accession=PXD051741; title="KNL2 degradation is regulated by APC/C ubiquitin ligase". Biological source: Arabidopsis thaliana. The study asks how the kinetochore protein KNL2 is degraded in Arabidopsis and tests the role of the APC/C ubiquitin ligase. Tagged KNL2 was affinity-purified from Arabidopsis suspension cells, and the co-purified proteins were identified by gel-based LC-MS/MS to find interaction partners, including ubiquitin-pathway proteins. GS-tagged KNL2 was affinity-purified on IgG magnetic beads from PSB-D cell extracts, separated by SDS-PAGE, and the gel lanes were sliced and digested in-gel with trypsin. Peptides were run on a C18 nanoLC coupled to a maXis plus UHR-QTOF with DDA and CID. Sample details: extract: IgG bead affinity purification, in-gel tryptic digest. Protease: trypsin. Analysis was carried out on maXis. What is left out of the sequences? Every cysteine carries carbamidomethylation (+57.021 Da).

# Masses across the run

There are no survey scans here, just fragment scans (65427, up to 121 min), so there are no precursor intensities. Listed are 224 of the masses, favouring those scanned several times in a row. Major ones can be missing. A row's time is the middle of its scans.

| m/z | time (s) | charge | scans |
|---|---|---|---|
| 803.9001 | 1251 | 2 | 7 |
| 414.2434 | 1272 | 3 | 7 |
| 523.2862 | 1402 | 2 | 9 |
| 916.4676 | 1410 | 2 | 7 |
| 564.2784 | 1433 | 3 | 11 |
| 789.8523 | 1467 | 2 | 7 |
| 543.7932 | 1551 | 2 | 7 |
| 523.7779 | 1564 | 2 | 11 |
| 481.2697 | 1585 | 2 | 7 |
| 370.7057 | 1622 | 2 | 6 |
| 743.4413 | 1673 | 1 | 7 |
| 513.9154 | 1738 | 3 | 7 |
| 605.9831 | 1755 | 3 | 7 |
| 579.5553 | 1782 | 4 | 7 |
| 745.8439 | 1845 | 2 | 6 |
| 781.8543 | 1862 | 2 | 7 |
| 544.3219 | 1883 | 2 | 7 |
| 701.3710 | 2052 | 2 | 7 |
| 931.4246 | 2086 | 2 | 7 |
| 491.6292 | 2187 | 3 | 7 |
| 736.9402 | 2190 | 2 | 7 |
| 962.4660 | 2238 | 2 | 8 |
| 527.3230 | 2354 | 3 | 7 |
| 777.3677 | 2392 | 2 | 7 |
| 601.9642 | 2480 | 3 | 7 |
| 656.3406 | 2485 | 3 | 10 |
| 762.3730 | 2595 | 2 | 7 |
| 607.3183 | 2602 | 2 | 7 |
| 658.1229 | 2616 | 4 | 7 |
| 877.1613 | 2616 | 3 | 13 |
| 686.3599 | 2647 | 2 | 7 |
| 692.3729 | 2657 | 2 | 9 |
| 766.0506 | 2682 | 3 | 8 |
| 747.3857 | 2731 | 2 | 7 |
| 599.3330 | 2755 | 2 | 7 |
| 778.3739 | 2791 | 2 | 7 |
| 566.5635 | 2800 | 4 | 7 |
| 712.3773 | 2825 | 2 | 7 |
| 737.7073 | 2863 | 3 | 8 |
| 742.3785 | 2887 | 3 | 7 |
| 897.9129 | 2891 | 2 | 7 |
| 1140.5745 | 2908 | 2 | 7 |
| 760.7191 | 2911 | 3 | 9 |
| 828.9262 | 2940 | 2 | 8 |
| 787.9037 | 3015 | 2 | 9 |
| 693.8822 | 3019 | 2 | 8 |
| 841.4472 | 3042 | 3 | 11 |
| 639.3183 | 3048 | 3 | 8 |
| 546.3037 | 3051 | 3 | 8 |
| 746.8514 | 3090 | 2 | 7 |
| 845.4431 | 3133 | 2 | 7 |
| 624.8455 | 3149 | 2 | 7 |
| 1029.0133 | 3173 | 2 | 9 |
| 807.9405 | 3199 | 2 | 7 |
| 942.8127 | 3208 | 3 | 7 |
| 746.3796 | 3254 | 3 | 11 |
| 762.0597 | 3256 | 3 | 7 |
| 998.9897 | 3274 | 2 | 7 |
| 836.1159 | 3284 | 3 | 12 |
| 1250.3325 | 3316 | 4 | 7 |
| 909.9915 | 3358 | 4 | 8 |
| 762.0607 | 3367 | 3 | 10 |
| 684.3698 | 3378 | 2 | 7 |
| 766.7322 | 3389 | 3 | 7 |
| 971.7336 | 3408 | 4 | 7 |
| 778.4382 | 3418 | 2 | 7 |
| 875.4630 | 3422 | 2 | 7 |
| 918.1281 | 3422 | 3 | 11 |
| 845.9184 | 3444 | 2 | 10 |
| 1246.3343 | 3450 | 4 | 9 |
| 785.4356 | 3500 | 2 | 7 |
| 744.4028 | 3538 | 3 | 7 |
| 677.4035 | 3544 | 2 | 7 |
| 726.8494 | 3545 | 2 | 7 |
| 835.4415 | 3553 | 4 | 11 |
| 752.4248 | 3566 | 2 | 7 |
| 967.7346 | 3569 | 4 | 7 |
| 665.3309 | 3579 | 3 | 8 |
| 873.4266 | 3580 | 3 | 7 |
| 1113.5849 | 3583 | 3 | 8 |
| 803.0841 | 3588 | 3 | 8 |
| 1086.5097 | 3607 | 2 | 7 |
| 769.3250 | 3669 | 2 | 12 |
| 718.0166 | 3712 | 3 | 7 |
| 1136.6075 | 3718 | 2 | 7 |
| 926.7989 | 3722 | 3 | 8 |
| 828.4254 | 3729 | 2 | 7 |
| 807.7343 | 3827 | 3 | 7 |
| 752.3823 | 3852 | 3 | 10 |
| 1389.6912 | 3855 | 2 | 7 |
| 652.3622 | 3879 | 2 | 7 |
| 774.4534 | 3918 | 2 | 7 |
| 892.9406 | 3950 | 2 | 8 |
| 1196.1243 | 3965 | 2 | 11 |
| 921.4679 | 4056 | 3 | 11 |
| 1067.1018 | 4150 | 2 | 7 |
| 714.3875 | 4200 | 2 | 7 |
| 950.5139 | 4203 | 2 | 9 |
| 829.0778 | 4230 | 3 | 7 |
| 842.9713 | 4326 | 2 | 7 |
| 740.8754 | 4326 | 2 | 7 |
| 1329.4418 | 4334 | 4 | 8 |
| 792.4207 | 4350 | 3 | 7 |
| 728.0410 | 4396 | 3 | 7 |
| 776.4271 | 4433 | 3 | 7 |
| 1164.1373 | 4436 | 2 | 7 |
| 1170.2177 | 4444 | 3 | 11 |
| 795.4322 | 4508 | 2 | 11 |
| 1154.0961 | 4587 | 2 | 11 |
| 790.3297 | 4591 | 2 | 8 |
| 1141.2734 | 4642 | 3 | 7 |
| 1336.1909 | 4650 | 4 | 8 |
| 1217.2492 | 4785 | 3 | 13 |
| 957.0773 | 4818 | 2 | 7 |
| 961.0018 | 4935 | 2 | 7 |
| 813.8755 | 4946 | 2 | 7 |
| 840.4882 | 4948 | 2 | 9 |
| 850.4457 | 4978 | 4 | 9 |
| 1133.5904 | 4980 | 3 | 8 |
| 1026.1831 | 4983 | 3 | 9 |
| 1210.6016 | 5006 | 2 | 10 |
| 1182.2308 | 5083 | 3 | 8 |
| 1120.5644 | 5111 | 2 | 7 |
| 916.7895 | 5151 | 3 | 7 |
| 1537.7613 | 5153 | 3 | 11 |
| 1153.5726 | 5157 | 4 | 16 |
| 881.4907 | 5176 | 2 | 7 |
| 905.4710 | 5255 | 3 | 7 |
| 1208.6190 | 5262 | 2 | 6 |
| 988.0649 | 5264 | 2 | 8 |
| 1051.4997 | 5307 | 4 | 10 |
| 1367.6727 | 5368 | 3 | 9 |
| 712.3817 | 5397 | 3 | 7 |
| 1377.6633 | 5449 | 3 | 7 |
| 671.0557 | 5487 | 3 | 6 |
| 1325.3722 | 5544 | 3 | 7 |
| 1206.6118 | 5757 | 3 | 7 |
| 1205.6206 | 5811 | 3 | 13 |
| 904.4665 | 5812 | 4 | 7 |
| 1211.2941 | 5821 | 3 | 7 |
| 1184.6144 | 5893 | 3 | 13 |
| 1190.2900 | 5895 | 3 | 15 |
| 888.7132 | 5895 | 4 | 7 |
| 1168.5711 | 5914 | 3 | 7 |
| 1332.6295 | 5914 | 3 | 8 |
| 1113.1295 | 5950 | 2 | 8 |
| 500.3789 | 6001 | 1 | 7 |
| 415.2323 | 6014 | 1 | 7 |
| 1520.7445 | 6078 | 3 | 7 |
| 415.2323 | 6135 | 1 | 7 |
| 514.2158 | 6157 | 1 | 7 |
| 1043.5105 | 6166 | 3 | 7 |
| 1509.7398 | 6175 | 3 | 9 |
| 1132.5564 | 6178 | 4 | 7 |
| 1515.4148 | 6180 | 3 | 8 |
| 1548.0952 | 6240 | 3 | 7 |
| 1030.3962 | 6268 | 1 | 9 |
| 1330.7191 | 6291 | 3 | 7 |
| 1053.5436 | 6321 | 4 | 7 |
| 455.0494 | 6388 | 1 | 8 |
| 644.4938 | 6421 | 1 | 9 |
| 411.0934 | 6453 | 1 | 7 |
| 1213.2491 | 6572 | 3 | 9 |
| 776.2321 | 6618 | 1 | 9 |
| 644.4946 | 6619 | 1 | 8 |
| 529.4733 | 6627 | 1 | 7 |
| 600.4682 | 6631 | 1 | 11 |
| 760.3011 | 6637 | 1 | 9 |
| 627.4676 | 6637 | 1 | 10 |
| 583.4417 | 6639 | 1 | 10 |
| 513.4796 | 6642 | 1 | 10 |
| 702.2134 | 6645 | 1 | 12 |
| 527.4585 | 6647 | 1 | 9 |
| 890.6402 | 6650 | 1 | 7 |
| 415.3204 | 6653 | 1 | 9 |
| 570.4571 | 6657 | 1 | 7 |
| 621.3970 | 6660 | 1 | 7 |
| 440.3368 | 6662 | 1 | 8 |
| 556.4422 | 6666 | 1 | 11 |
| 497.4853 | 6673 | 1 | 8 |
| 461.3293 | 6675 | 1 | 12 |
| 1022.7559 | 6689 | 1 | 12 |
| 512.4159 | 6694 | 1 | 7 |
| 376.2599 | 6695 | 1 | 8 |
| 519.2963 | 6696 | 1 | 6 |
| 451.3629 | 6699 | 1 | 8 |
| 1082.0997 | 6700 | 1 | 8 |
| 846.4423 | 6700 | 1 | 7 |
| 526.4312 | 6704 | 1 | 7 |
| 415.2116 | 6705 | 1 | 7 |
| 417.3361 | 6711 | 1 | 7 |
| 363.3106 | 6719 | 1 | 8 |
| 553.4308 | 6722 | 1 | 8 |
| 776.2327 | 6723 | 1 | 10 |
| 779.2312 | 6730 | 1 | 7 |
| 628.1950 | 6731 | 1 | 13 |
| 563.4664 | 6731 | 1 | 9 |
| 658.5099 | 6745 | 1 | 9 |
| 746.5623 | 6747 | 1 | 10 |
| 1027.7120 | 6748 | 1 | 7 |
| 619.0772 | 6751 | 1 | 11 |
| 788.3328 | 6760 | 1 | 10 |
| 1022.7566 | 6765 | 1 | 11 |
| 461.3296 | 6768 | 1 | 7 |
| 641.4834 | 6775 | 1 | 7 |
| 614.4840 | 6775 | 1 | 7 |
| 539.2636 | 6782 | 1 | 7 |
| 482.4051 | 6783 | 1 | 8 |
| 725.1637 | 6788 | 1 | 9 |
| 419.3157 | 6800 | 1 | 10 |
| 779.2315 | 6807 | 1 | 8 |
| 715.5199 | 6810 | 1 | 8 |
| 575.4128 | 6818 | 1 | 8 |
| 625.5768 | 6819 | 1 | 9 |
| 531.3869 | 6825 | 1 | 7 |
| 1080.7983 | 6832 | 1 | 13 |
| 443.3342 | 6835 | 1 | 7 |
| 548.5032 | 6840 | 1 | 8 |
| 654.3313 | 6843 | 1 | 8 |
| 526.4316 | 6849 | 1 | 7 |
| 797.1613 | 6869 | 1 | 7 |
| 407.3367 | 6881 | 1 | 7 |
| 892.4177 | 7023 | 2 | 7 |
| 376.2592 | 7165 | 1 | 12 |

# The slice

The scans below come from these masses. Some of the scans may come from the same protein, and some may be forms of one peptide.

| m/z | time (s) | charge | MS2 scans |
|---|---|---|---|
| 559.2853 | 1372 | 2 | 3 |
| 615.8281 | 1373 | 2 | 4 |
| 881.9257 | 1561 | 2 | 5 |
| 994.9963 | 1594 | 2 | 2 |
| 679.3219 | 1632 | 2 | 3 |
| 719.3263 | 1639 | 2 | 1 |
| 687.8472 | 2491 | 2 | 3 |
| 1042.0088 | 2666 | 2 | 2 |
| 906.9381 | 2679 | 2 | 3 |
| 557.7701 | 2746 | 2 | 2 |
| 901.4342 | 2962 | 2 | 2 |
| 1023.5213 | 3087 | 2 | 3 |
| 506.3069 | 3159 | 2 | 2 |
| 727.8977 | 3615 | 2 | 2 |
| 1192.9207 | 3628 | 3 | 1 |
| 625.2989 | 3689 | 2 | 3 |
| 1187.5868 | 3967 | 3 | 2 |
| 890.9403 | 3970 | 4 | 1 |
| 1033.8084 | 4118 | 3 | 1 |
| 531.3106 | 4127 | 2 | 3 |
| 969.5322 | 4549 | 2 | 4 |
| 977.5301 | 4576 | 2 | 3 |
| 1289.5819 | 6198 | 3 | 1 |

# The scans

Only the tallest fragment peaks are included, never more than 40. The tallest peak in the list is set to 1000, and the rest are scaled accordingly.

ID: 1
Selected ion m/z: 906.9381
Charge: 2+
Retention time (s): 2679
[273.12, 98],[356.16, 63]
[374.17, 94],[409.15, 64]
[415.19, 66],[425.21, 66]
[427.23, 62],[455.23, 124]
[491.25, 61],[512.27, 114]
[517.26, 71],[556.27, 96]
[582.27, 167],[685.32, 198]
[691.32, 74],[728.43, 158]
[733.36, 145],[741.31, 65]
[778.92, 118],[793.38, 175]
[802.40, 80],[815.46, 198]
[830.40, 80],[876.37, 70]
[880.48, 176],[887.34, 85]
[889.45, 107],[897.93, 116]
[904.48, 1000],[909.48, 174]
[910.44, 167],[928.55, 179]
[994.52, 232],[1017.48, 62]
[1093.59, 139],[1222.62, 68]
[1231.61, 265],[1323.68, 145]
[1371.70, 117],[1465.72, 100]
Peak labels:
- 691.32: y5
- 1231.61: y11
- 1465.72: y13 +PH
- 733.36: y13²⁺
- 582.27: b5
- 897.93: precursor-H2O²⁺
Assignment: [+42.0106]-ASFPHPGSVTVCEINR
How sure: uncertain, 60%
Could also be: other - uncertain, 40%

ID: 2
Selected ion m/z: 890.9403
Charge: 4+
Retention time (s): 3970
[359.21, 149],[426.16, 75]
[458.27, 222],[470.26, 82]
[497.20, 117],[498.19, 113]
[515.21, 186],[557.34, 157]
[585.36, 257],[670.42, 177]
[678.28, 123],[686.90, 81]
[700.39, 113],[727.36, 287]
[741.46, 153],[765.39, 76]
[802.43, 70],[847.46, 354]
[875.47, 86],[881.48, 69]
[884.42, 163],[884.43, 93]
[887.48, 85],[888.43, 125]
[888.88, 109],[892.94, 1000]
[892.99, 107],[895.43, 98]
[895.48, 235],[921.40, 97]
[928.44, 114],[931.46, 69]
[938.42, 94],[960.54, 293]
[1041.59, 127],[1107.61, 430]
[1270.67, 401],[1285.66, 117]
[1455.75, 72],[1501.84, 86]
Peak labels:
- 359.21: y3 +PSR
- 458.27: y4 +V
- 557.34: y5 +V
- 670.42: y6 +L
- 741.46: y7 +A
Assignment: VEAALGSSNYVDNIMVHADPINSYCVALVVPSR
How sure: uncertain, 60%
Could also be: other - uncertain, 40%

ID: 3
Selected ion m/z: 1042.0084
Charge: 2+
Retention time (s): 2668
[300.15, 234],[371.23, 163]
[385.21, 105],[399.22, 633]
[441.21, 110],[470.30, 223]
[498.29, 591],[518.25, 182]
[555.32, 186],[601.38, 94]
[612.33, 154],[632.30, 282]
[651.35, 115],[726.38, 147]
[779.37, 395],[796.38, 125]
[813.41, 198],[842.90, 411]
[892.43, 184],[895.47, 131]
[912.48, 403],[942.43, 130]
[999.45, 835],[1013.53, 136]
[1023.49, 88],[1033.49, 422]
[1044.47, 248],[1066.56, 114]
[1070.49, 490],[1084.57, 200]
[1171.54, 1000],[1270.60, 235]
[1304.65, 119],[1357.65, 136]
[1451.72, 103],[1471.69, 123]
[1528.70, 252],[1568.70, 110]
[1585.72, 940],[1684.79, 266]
Peak labels:
- 518.25: y4
- 632.30: y5 +N
- 779.37: y6 +F
- 942.43: y7 +Y
- 999.45: y8 +G
- 1070.49: y9 +A
- 1171.54: y10 +T
- 1270.60: y11 +V
- 1357.65: y12 +S
- 1471.69: y13 +N
- 1528.70: y14 +G
- 1585.72: y15 +G
- 1684.79: y16 +V
- 842.90: y16²⁺
- 892.43: y17²⁺ +V
- 300.15: b3 +GEI
- 399.22: b4 +V
- 498.29: b5 +V
- 555.32: b6 +G
- 612.33: b7 +G
- 726.38: b8 +N
- 813.41: b9 +S
- 912.48: b10 +V
- 1013.53: b11 +T
- 1084.57: b12 +A
- 1304.65: b14 +GY
- 1451.72: b15 +F
- 1568.70: y15-NH3
- 796.38: b9-NH3
- 1066.56: b12-H2O
- 371.23: a4
- 470.30: a5
- 1033.49: precursor-NH3²⁺
Assignment: GEIVVGGNSVTAGYFNNQEK
How sure: secure, 99%
Could also be: none close

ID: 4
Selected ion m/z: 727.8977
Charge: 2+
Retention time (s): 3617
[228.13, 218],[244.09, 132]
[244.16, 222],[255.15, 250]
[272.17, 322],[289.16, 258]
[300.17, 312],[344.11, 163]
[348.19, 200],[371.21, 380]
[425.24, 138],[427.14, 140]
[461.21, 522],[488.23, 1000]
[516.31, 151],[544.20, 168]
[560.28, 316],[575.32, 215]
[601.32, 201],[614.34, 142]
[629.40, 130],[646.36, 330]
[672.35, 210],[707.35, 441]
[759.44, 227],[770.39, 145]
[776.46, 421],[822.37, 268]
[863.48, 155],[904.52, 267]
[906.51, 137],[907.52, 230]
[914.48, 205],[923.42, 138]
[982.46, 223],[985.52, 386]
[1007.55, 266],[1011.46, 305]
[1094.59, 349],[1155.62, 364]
Peak labels:
- 488.23: y4
- 601.32: y5 +L
- 672.35: y6 +A
- 914.48: y8 +EL
- 985.52: y9 +A
- 1155.62: y11 +AV
- 300.17: b2 +WL
- 371.21: b3 +A
- 272.17: a2
Assignment: WLAVAELALPEDK
How sure: secure, 99%
Could also be: none close

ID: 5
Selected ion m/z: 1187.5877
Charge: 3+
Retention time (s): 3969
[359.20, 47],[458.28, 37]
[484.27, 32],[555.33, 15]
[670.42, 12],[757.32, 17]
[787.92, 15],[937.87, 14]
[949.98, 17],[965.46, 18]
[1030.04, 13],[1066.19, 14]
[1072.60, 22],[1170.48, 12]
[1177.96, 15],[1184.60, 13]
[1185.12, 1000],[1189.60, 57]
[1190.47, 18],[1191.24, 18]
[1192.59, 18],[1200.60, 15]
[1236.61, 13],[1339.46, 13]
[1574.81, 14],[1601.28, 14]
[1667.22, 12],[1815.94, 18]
Peak labels:
- 359.20: y3 +PSR
- 458.28: y4 +V
- 670.42: y6 +LV
- 1574.81: y14
- 787.92: y14²⁺
- 484.27: b5
Assignment: VEAALGSSNYVDNIMVHADPINSYCVALVVPSR
How sure: uncertain, 60%
Could also be: other - uncertain, 40%

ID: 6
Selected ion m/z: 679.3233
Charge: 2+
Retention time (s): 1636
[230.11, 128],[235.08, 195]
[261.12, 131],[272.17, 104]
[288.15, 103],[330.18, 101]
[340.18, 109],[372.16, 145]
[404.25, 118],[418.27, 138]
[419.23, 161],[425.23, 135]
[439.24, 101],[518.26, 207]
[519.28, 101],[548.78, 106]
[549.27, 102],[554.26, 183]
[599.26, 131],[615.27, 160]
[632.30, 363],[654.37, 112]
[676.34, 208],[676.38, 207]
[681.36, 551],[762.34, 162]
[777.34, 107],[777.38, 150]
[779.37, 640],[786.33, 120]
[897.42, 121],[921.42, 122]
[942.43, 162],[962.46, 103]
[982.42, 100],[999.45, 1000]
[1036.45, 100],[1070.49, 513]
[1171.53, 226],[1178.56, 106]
Compared with scan 3, this peptide measures about 725.37 Da lighter. The peaks in common include that scan's y4, y5, y6, y7, y8, y9 and y10. Shifted by that mass: scan 3's b11 to 288.15 (b3 here).
Peak labels:
- 518.26: y4
- 632.30: y5 +N
- 779.37: y6 +F
- 942.43: y7 +Y
- 999.45: y8 +G
- 1070.49: y9 +A
- 1171.53: y10 +T
- 288.15: b3 +SVT
- 615.27: y5-NH3
- 762.34: y6-NH3
- 982.42: y8-NH3
- 230.11: int. TAG
Assignment: SVTAGYFNNQEK
How sure: secure, 99%
Could also be: none close

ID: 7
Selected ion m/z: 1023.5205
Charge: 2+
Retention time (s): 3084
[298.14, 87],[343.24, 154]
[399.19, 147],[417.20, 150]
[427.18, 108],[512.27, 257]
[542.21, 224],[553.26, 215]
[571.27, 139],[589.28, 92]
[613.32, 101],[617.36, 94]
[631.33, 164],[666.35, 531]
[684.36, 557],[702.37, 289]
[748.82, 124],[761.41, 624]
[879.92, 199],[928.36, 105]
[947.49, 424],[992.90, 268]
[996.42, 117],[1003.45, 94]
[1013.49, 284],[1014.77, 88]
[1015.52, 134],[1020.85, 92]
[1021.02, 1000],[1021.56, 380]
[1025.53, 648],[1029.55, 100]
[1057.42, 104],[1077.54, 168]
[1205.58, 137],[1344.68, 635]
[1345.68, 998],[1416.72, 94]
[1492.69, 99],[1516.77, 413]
Peak labels:
- 343.24: y3 +PVK
- 761.41: y7
- 1344.68: y13
- 1516.77: y15 +TA
- 417.20: b4
- 631.33: b6 +IT
- 702.37: b7 +A
- 298.14: b3-H2O
- 399.19: b4-H2O
- 512.27: b5-H2O
- 613.32: b6-H2O
- 684.36: b7-H2O
- 1345.68: y13 M+1
Assignment: SDLTITAPGETQAAEAFPVK
How sure: probable, 90%
Could also be: none close

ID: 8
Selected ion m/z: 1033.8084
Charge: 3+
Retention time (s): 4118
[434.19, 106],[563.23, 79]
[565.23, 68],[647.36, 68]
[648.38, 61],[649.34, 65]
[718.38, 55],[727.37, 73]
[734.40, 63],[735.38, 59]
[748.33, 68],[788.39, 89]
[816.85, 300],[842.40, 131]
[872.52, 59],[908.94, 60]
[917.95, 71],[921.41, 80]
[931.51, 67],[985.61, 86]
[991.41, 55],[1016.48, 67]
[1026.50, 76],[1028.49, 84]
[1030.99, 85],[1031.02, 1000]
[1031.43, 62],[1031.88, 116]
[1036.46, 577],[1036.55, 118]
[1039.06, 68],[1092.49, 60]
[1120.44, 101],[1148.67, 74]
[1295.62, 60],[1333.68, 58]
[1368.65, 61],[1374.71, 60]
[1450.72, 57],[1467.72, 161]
Peak labels:
- 434.19: y4
- 563.23: y5 +E
- 991.41: y9
- 1120.44: y10 +E
- 816.85: y15²⁺
- 647.36: b6
- 734.40: b7 +S
- 1467.72: b14
Assignment: VLGMVFSPVSFDSTPSSLQENEGQEN[+0.9840]GDK
How sure: favoured, 75%
Could also be: other - outside chance, 25%

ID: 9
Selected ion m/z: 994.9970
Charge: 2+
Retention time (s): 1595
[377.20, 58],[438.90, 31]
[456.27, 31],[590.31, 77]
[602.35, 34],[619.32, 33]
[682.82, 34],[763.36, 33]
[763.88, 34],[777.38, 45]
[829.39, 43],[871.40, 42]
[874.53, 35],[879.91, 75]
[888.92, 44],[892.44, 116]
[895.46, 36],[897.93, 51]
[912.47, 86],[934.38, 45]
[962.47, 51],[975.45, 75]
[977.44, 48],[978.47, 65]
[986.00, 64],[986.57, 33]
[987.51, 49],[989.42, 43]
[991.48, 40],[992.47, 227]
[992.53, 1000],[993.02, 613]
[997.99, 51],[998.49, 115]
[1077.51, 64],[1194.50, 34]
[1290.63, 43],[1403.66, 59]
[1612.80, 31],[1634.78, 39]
Peak labels:
- 377.20: y3 +ETK
- 590.31: y5 +NV
- 892.44: y8 +NST
- 1077.51: y10 +NA
- 1290.63: y12 +NV
- 1634.78: y15 +TEN
- 888.92: y17²⁺ +AA
- 456.27: b5
- 912.47: b9
- 1612.80: b16
- 879.91: y17-H2O²⁺
- 895.46: b9-NH3
- 986.00: precursor-H2O²⁺
Assignment: LVAATENNVNANSTNVETK
How sure: probable, 90%
Could also be: none close

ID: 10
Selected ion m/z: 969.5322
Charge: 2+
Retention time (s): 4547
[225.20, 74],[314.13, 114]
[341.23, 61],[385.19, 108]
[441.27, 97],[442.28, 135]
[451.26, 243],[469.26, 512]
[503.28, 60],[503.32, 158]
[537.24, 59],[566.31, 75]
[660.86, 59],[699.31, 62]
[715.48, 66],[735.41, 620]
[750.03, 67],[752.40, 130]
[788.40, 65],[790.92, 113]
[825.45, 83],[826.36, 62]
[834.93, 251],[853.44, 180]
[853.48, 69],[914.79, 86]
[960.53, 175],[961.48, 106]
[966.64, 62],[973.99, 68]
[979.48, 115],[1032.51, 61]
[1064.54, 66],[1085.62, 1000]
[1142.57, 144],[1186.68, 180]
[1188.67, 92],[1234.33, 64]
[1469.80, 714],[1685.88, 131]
Peak labels:
- 503.32: y5
- 715.48: y7 +LV
- 1085.62: y11
- 1186.68: y12 +T
- 1469.80: y14 +PW
- 735.41: y14²⁺
- 1685.88: y16 +SE
- 469.26: b4
- 566.31: b5 +P
- 752.40: b6 +W
- 853.44: b7 +T
- 790.92: y15-H2O²⁺
- 834.93: y16-NH3²⁺
- 451.26: b4-H2O
- 225.20: a2
- 441.27: a4
- 825.45: a7
- 960.53: precursor-H2O²⁺
- 314.13: int. SEP
- 385.19: int. PWT
Assignment: [+26.0157]-LLSEPWTPESGLVTAALK
How sure: uncertain, 40%
Could also be: other - uncertain, 60%

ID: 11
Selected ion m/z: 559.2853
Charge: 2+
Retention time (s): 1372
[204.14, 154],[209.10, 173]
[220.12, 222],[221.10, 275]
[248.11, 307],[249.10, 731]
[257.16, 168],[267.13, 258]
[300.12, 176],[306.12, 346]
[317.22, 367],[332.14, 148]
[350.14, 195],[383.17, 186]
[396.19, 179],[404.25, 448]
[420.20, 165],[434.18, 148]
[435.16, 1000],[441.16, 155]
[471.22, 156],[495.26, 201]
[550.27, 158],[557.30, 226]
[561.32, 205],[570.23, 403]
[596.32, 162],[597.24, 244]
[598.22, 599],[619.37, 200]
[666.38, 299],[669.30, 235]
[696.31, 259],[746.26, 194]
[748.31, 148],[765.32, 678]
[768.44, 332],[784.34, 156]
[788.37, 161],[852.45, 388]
Peak labels:
- 204.14: y2 +GK
- 317.22: y3 +L
- 404.25: y4 +S
- 666.38: y6 +YV
- 852.45: y8 +GE
- 495.26: y9²⁺ +H
- 248.11: b2-H2O
- 249.10: b2-NH3
- 306.12: b3-NH3
- 434.18: b4-H2O
- 435.16: b4-NH3
- 597.24: b5-H2O
- 598.22: b5-NH3
- 696.31: b6-H2O
- 784.34: b7-NH3
- 350.14: int. GEY
Assignment: QHGEYVSLGK
How sure: secure, 99%
Could also be: none close

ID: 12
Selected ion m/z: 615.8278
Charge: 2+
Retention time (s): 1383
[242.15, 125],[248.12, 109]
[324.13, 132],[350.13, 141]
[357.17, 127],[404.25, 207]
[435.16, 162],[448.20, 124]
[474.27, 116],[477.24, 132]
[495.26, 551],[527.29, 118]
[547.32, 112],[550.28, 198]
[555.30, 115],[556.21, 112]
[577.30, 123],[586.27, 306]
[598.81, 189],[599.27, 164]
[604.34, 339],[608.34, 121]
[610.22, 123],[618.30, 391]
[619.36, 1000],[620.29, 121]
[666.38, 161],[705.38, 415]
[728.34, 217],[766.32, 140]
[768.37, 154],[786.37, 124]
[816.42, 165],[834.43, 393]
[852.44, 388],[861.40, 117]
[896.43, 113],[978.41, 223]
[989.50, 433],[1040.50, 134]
Against scan 11, this peptide measures about 113.09 Da heavier. Recurring here: scan 11's y4, y6, y8 and y9²⁺.
Peak labels:
- 404.25: y4
- 666.38: y6 +YV
- 852.44: y8 +GE
- 989.50: y9 +H
- 495.26: y9²⁺
- 242.15: b2 +LQ
- 728.34: b6
- 834.43: y8-H2O
- 550.28: y10-H2O²⁺
- 896.43: b8-H2O
- 324.13: int. HGE
- 350.13: int. GEY
Assignment: LQHGEYVSLGK
How sure: secure, 99%
Could also be: none close

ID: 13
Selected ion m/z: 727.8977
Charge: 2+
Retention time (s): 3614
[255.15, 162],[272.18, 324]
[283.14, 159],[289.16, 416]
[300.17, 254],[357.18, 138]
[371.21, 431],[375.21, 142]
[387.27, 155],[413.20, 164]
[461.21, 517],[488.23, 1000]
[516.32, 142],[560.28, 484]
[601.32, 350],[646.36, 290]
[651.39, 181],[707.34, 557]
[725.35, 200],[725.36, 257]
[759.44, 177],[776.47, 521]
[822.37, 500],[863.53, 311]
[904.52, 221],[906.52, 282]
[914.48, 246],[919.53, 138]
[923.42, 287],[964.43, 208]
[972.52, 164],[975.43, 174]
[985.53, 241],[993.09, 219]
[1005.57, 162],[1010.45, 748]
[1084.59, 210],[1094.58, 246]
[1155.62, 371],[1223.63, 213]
The same precursor as scan 4 and at about the same time. Shared peaks include scan 4's b2, b3, y4, y5, y8, y9 and y11.
Peak labels:
- 488.23: y4
- 601.32: y5 +L
- 914.48: y8 +ELA
- 985.53: y9 +A
- 1084.59: y10 +V
- 1155.62: y11 +A
- 300.17: b2 +WL
- 371.21: b3 +A
- 272.18: a2
Assignment: WLAVAELALPEDK
How sure: secure, 99%
Could also be: none close

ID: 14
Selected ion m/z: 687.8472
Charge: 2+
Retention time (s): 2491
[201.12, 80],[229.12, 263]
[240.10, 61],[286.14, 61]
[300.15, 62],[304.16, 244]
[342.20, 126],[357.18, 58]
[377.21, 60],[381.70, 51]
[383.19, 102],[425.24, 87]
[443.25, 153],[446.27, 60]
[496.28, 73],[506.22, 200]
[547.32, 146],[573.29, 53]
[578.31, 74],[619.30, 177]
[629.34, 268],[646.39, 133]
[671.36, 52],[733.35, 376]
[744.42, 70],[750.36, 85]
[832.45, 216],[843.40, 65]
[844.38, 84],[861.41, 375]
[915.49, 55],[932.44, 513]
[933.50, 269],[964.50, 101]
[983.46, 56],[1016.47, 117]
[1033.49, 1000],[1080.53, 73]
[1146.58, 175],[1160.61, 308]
Peak labels:
- 304.16: y2 +ER
- 506.22: y4 +SD
- 619.30: y5 +L
- 733.35: y6 +N
- 861.41: y7 +Q
- 932.44: y8 +A
- 1033.49: y9 +T
- 1146.58: y10 +I
- 229.12: b2 +DL
- 342.20: b3 +I
- 443.25: b4 +T
- 843.40: y7-H2O
- 844.38: y7-NH3
- 1016.47: y9-NH3
- 425.24: b4-H2O
- 496.28: b5-H2O
- 201.12: a2
Assignment: DLITAQNLSDER
How sure: secure, 99%
Could also be: none close

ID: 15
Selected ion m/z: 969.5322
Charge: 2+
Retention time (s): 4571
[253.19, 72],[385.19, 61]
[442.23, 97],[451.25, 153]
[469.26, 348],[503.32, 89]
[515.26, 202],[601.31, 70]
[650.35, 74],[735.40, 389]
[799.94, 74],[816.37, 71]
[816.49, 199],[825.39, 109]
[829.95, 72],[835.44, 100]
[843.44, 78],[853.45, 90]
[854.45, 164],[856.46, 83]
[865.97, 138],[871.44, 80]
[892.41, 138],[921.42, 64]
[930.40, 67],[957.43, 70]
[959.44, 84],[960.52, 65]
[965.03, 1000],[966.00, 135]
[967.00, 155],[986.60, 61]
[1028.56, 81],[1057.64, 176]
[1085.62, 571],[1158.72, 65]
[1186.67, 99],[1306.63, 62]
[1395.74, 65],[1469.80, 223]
Peak labels:
- 503.32: y5
- 1085.62: y11
- 1186.67: y12 +T
- 1469.80: y14 +PW
- 735.40: y14²⁺
- 843.44: y16²⁺ +SE
- 253.19: b2 +[+26.0157]-LL
- 469.26: b4 +SE
- 853.45: b7 +PWT
- 451.25: b4-H2O
- 960.52: precursor-H2O²⁺
Assignment: [+26.0157]-LLSEPWTPESGLVTAALK
How sure: outside chance, 35%
Could also be: other - favoured, 65%

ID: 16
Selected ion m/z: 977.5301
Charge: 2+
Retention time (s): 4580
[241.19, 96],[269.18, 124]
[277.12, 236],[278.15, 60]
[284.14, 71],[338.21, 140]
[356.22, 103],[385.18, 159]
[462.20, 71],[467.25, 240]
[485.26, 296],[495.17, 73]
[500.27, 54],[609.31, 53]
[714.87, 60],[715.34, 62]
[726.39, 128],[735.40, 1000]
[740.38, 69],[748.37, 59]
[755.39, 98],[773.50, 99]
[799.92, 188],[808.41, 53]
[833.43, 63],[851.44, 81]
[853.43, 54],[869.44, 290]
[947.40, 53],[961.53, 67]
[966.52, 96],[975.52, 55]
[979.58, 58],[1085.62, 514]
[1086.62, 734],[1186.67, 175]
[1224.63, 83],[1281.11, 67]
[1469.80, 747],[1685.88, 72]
Peak labels:
- 1085.62: y11
- 1186.67: y12 +T
- 1469.80: y14 +PW
- 735.40: y14²⁺
- 799.92: y15²⁺ +E
- 1685.88: y16 +S
- 269.18: b2 +[+42.0106]-LL
- 356.22: b3 +S
- 485.26: b4 +E
- 869.44: b7 +PWT
- 726.39: y14-H2O²⁺
- 338.21: b3-H2O
- 467.25: b4-H2O
- 851.44: b7-H2O
- 241.19: a2
- 284.14: int. PW
Assignment: [+42.0106]-LLSEPWTPESGLVTAALK
How sure: outside chance, 35%
Could also be: other - favoured, 65%

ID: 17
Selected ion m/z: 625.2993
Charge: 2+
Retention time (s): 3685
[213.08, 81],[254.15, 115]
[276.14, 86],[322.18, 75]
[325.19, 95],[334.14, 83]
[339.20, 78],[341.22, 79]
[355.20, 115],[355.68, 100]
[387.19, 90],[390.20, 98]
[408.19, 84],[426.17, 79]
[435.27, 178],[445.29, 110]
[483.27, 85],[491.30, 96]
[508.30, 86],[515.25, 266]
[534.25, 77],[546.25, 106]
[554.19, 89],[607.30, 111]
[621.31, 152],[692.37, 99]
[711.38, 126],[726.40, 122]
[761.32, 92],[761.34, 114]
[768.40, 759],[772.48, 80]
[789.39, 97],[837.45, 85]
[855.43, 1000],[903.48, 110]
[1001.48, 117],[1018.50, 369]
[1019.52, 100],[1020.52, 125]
Peak labels:
- 621.31: y5
- 515.25: b5
Assignment: EGLNTNNFNAR
How sure: uncertain, 60%
Could also be: other - uncertain, 40%

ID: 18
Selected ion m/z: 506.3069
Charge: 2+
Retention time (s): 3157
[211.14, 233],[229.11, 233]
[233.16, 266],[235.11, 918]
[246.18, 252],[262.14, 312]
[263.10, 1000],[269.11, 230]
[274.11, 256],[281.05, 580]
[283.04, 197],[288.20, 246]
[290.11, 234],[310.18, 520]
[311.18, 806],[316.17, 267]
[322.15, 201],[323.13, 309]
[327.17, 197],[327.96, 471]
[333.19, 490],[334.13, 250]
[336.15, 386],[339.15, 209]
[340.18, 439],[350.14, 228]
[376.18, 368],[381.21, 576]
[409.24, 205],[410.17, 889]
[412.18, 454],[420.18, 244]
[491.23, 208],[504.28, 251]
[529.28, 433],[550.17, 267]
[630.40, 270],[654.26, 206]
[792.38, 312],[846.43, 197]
Peak labels: no assignments
Assignment: DPEAILLIK
How sure: uncertain, 60%
Could also be: other - uncertain, 40%

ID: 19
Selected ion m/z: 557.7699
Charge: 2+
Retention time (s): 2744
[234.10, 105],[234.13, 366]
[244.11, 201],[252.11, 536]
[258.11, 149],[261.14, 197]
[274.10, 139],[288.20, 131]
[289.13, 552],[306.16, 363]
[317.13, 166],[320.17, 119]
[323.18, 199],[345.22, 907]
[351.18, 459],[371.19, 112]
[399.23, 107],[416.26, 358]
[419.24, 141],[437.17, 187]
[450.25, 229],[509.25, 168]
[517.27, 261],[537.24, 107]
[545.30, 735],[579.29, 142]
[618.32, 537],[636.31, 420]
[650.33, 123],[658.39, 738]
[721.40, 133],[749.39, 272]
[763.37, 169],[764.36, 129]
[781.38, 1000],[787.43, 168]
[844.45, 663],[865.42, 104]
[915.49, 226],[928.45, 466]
Peak labels:
- 345.22: y3 +IGR
- 517.27: y5 +GD
- 618.32: y6 +T
- 781.38: y7 +Y
- 928.45: y8 +F
- 763.37: y7-H2O
- 764.36: y7-NH3
- 306.16: a2
- 274.10: int. TGD
- 437.17: int. YTGD
Assignment: WFYTGDIGR
How sure: secure, 99%
Could also be: none close

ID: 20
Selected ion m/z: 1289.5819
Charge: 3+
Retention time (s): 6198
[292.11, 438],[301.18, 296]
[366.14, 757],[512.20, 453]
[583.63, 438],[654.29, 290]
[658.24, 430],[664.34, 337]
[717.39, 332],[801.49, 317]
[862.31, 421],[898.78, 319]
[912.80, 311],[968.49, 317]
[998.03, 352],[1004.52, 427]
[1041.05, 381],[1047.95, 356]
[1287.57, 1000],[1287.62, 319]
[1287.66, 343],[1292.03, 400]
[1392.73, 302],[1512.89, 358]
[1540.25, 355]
Peak labels: no assignments
Assignment: no reliable match

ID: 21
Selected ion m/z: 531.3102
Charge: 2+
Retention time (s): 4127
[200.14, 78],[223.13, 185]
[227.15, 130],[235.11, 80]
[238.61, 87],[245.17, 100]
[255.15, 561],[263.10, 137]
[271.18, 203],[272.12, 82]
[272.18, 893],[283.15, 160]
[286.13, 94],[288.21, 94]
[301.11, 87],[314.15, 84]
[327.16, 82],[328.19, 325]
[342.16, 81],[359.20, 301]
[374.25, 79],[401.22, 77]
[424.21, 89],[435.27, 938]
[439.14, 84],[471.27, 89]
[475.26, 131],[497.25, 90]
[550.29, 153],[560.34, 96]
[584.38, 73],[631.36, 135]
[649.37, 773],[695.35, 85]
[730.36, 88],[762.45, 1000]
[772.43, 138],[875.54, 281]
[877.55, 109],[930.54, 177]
Peak labels:
- 288.21: y2 +LR
- 435.27: y3 +F
- 550.29: y4 +D
- 649.37: y5 +V
- 762.45: y6 +L
- 875.54: y7 +I
- 271.18: y2-NH3
- 631.36: y5-H2O
- 272.18: a2
- 235.11: int. DF-CO
- 263.10: int. DF
- 328.19: int. LVD
- 475.26: int. LVDF
Assignment: WILVDFLR
How sure: secure, 99%
Could also be: none close

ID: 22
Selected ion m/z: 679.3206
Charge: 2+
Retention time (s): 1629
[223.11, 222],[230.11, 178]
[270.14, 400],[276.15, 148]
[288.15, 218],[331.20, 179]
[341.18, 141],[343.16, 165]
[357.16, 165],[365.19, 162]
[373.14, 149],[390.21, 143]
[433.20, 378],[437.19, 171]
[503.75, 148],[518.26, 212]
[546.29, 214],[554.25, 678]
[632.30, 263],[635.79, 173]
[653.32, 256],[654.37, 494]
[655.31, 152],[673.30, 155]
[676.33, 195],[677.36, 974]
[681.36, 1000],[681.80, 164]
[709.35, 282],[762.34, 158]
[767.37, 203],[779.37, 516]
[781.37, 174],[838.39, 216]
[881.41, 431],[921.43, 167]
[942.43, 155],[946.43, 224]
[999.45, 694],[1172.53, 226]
The same precursor as scan 6 and at about the same time. Recurring here: that scan's b3, y4, y5, y6, y7 and y8.
Peak labels:
- 276.15: y2 +EK
- 518.26: y4 +NQ
- 632.30: y5 +N
- 779.37: y6 +F
- 942.43: y7 +Y
- 999.45: y8 +G
- 288.15: b3 +SVT
- 762.34: y6-NH3
- 270.14: b3-H2O
- 341.18: b4-H2O
- 230.11: int. TAG
Assignment: SVTAGYFNNQEK
How sure: secure, 99%
Could also be: none close

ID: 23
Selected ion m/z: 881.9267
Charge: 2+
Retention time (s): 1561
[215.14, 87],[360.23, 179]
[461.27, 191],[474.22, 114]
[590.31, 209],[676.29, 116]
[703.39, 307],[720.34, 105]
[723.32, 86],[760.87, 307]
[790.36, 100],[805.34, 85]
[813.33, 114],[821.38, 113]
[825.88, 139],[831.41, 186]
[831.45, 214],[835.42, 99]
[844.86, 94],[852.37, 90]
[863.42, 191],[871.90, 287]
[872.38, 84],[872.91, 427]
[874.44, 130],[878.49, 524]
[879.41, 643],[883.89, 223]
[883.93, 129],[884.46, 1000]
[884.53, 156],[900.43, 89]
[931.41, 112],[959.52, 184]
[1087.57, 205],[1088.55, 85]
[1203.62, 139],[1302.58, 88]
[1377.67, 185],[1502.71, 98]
Peak labels:
- 360.23: y3 +NVK
- 461.27: y4 +T
- 590.31: y5 +E
- 703.39: y6 +L
- 831.45: y7 +Q
- 959.52: y8 +Q
- 1087.57: y9 +Q
- 760.87: y14²⁺
- 474.22: b5
- 676.29: b7 +SD
- 1302.58: b12
- 1502.71: y14-H2O
- 215.14: a2
- 872.91: precursor-H2O²⁺
Assignment: LEGSSSDQQQLETNVK
How sure: secure, 99%
Could also be: none close

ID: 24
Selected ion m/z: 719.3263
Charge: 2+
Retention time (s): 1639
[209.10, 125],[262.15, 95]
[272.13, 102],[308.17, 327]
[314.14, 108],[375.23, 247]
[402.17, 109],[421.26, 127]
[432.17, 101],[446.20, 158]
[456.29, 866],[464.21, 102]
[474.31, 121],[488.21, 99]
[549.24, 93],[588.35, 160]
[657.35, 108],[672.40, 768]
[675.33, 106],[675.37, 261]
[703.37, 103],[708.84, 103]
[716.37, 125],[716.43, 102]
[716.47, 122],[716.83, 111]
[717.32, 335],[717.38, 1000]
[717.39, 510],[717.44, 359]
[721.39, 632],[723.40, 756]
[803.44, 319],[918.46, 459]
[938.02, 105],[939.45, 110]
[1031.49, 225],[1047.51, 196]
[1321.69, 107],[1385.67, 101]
Peak labels:
- 262.15: y2 +SR
- 375.23: y3 +L
- 474.31: y4 +V
- 588.35: y5 +N
- 675.37: y6 +S
- 803.44: y7 +Q
- 918.46: y8 +D
- 1047.51: y9 +E
- 456.29: y4-H2O
Assignment: DSTSEDQSNVLSR
How sure: secure, 99%
Could also be: none close

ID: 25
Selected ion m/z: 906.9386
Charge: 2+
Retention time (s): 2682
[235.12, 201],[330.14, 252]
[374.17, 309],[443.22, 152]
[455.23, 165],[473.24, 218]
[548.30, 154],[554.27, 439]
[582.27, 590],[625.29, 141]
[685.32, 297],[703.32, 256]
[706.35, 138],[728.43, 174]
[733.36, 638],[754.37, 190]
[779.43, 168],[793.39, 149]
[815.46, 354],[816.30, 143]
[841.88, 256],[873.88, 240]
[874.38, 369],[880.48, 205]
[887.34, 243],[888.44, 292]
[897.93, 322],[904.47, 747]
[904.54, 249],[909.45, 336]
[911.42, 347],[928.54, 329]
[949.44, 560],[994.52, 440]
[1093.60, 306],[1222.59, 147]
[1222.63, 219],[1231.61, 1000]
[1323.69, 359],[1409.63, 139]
Peak labels:
- 1231.61: y11
- 733.36: y13²⁺ +PH
- 582.27: b5
- 330.14: b3-H2O
- 554.27: a5
- 897.93: precursor-H2O²⁺
Assignment: [+42.0106]-ASFPHPGSVTVCEINR
How sure: uncertain, 60%
Could also be: other - uncertain, 40%

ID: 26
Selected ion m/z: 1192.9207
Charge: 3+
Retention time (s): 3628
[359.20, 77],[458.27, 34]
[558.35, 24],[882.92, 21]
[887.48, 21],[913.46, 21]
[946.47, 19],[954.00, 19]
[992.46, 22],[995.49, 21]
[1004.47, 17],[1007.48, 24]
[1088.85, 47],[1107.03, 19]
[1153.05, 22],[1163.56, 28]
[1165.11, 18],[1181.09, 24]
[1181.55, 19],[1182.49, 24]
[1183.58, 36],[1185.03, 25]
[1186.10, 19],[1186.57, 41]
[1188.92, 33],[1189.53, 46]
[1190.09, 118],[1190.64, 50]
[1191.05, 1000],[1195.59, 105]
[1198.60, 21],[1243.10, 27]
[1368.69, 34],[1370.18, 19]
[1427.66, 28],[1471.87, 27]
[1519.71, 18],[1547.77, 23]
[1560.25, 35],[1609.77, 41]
Peak labels:
- 359.20: y3 +PSR
- 458.27: y4 +V
- 1186.10: y21²⁺
- 992.46: b10
- 1107.03: b21²⁺
- 1560.25: b29²⁺
- 1609.77: b30²⁺ +V
- 1189.53: b12-NH3
Assignment: VEAALGSSNYVDNIM[+15.9949]VHADPINSYCVALVVPSR
How sure: uncertain, 60%
Could also be: other - uncertain, 40%

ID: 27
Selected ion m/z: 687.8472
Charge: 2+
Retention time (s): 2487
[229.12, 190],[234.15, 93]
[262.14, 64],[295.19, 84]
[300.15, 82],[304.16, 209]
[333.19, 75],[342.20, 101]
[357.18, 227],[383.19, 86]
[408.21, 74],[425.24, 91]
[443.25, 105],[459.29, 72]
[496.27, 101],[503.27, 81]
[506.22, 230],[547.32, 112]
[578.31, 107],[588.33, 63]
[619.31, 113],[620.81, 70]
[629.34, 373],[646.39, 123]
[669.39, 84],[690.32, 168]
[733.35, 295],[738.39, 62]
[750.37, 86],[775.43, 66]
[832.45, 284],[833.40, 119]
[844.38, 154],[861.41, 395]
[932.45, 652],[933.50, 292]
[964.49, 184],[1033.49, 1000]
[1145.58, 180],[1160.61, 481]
The same precursor as scan 14 and at about the same time. Recurring here: that scan's b4, y2, y4, y5, y6, y7, y8 and y9.
Peak labels:
- 304.16: y2 +ER
- 506.22: y4 +SD
- 619.31: y5 +L
- 733.35: y6 +N
- 861.41: y7 +Q
- 932.45: y8 +A
- 1033.49: y9 +T
- 229.12: b2 +DL
- 342.20: b3 +I
- 443.25: b4 +T
- 844.38: y7-NH3
- 425.24: b4-H2O
- 496.27: b5-H2O
Assignment: DLITAQNLSDER
How sure: secure, 99%
Could also be: none close

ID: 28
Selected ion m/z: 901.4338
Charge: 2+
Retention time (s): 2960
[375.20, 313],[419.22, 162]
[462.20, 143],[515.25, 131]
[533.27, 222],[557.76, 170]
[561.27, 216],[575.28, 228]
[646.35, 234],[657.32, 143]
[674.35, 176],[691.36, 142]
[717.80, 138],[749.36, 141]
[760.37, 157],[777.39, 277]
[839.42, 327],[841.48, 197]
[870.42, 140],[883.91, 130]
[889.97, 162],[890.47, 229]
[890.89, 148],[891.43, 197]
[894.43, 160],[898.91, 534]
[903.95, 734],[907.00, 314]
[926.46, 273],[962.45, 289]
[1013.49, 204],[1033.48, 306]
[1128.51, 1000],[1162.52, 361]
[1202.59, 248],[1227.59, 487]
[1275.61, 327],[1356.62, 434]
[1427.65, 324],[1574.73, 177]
Peak labels:
- 839.42: y9
- 926.46: y10 +S
- 1013.49: y11 +S
- 1128.51: y12 +D
- 1227.59: y13 +V
- 1356.62: y14 +E
- 1427.65: y15 +A
- 1574.73: y16 +F
- 375.20: b3 +INF
- 575.28: b5 +AE
- 674.35: b6 +V
- 657.32: b6-NH3
- 646.35: a6
- 462.20: int. NFAE
Assignment: INFAEVDSSGSSSGGFLK
How sure: probable, 90%
Could also be: none close

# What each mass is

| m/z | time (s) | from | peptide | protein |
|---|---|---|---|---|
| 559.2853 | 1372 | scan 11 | QHGEYVSLGK | LACS8 (or a close relative) |
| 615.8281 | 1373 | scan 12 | LQHGEYVSLGK | LACS8 (or a close relative) |
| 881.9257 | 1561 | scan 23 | LEGSSSDQQQLETNVK | Kinesin motor domain-containing protein (A0A178VBG5) |
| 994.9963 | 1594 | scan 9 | LVAATENNVNANSTNVETK | a variant or close relative of GRDP1 |
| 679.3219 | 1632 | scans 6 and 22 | SVTAGYFNNQEK | LACS8 |
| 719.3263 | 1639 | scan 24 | DSTSEDQSNVLSR | Kinesin motor domain-containing protein (A0A178VBG5) |
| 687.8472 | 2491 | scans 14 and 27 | DLITAQNLSDER | AAAS |
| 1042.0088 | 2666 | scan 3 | GEIVVGGNSVTAGYFNNQEK | LACS8 |
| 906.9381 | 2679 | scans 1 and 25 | [+42.0106]-ASFPHPGSVTVCEINR (uncertain) | AAAS, if the peptide is right |
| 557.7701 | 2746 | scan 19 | WFYTGDIGR | LACS8 (or a close relative) |
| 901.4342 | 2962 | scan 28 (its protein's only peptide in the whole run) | INFAEVDSSGSSSGGFLK | At3g57940 (rests on one peptide) |
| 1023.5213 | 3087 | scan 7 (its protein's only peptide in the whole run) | SDLTITAPGETQAAEAFPVK | DDM1 (rests on one peptide) |
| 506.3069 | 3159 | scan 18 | DPEAILLIK (uncertain) | Kinesin motor domain-containing protein (A0A178VBG5), if the peptide is right |
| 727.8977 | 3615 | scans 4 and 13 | WLAVAELALPEDK | SEH1 |
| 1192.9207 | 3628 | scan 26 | VEAALGSSNYVDNIM[+15.9949]VHADPINSYCVALVVPSR (uncertain) | LACS8, if the peptide is right |
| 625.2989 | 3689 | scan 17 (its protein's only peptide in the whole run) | EGLNTNNFNAR (uncertain) | Ubiquitin-like protease family profile domain-containing protein (A0A178VSC7), if the peptide is right (rests on one peptide) |
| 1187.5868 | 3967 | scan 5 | VEAALGSSNYVDNIMVHADPINSYCVALVVPSR (uncertain) | LACS8, if the peptide is right |
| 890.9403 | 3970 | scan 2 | VEAALGSSNYVDNIMVHADPINSYCVALVVPSR (uncertain) | LACS8, if the peptide is right |
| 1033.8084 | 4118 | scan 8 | VLGMVFSPVSFDSTPSSLQENEGQEN[+0.9840]GDK (uncertain) | AAAS, if the peptide is right |
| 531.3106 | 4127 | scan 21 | WILVDFLR | AAAS |
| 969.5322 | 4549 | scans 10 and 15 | [+26.0157]-LLSEPWTPESGLVTAALK (only a guess) | LACS8, if the peptide is right |
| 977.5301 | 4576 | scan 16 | [+42.0106]-LLSEPWTPESGLVTAALK (only a guess) | LACS8, if the peptide is right |
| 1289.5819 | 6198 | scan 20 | unlabelled | - |

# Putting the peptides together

- Scans 3, 6, 11, 12, 19 and 22: 5 peptides of Long chain acyl-CoA synthetase 8 (LACS8, Q9SJD4). These scans cover residues 527-546, 560-568 and 587-597 of its 720 residues. 3 of the peptides could also come from a close relative. Scans 2, 5, 10, 15, 16 and 26 may belong here too.
- Scans 14, 21 and 27: 2 peptides of Aladin (AAAS, Q8GWR1). These scans cover residues 18-29 and 201-208 of its 447 residues. Scans 1, 8 and 25 may belong here too.
- Scans 23 and 24: 2 peptides of Kinesin motor domain-containing protein (AXX17_At3g09960, A0A178VBG5). These scans cover residues 449-461 and 985-1000 of its 1272 residues. Scan 18 may belong here too.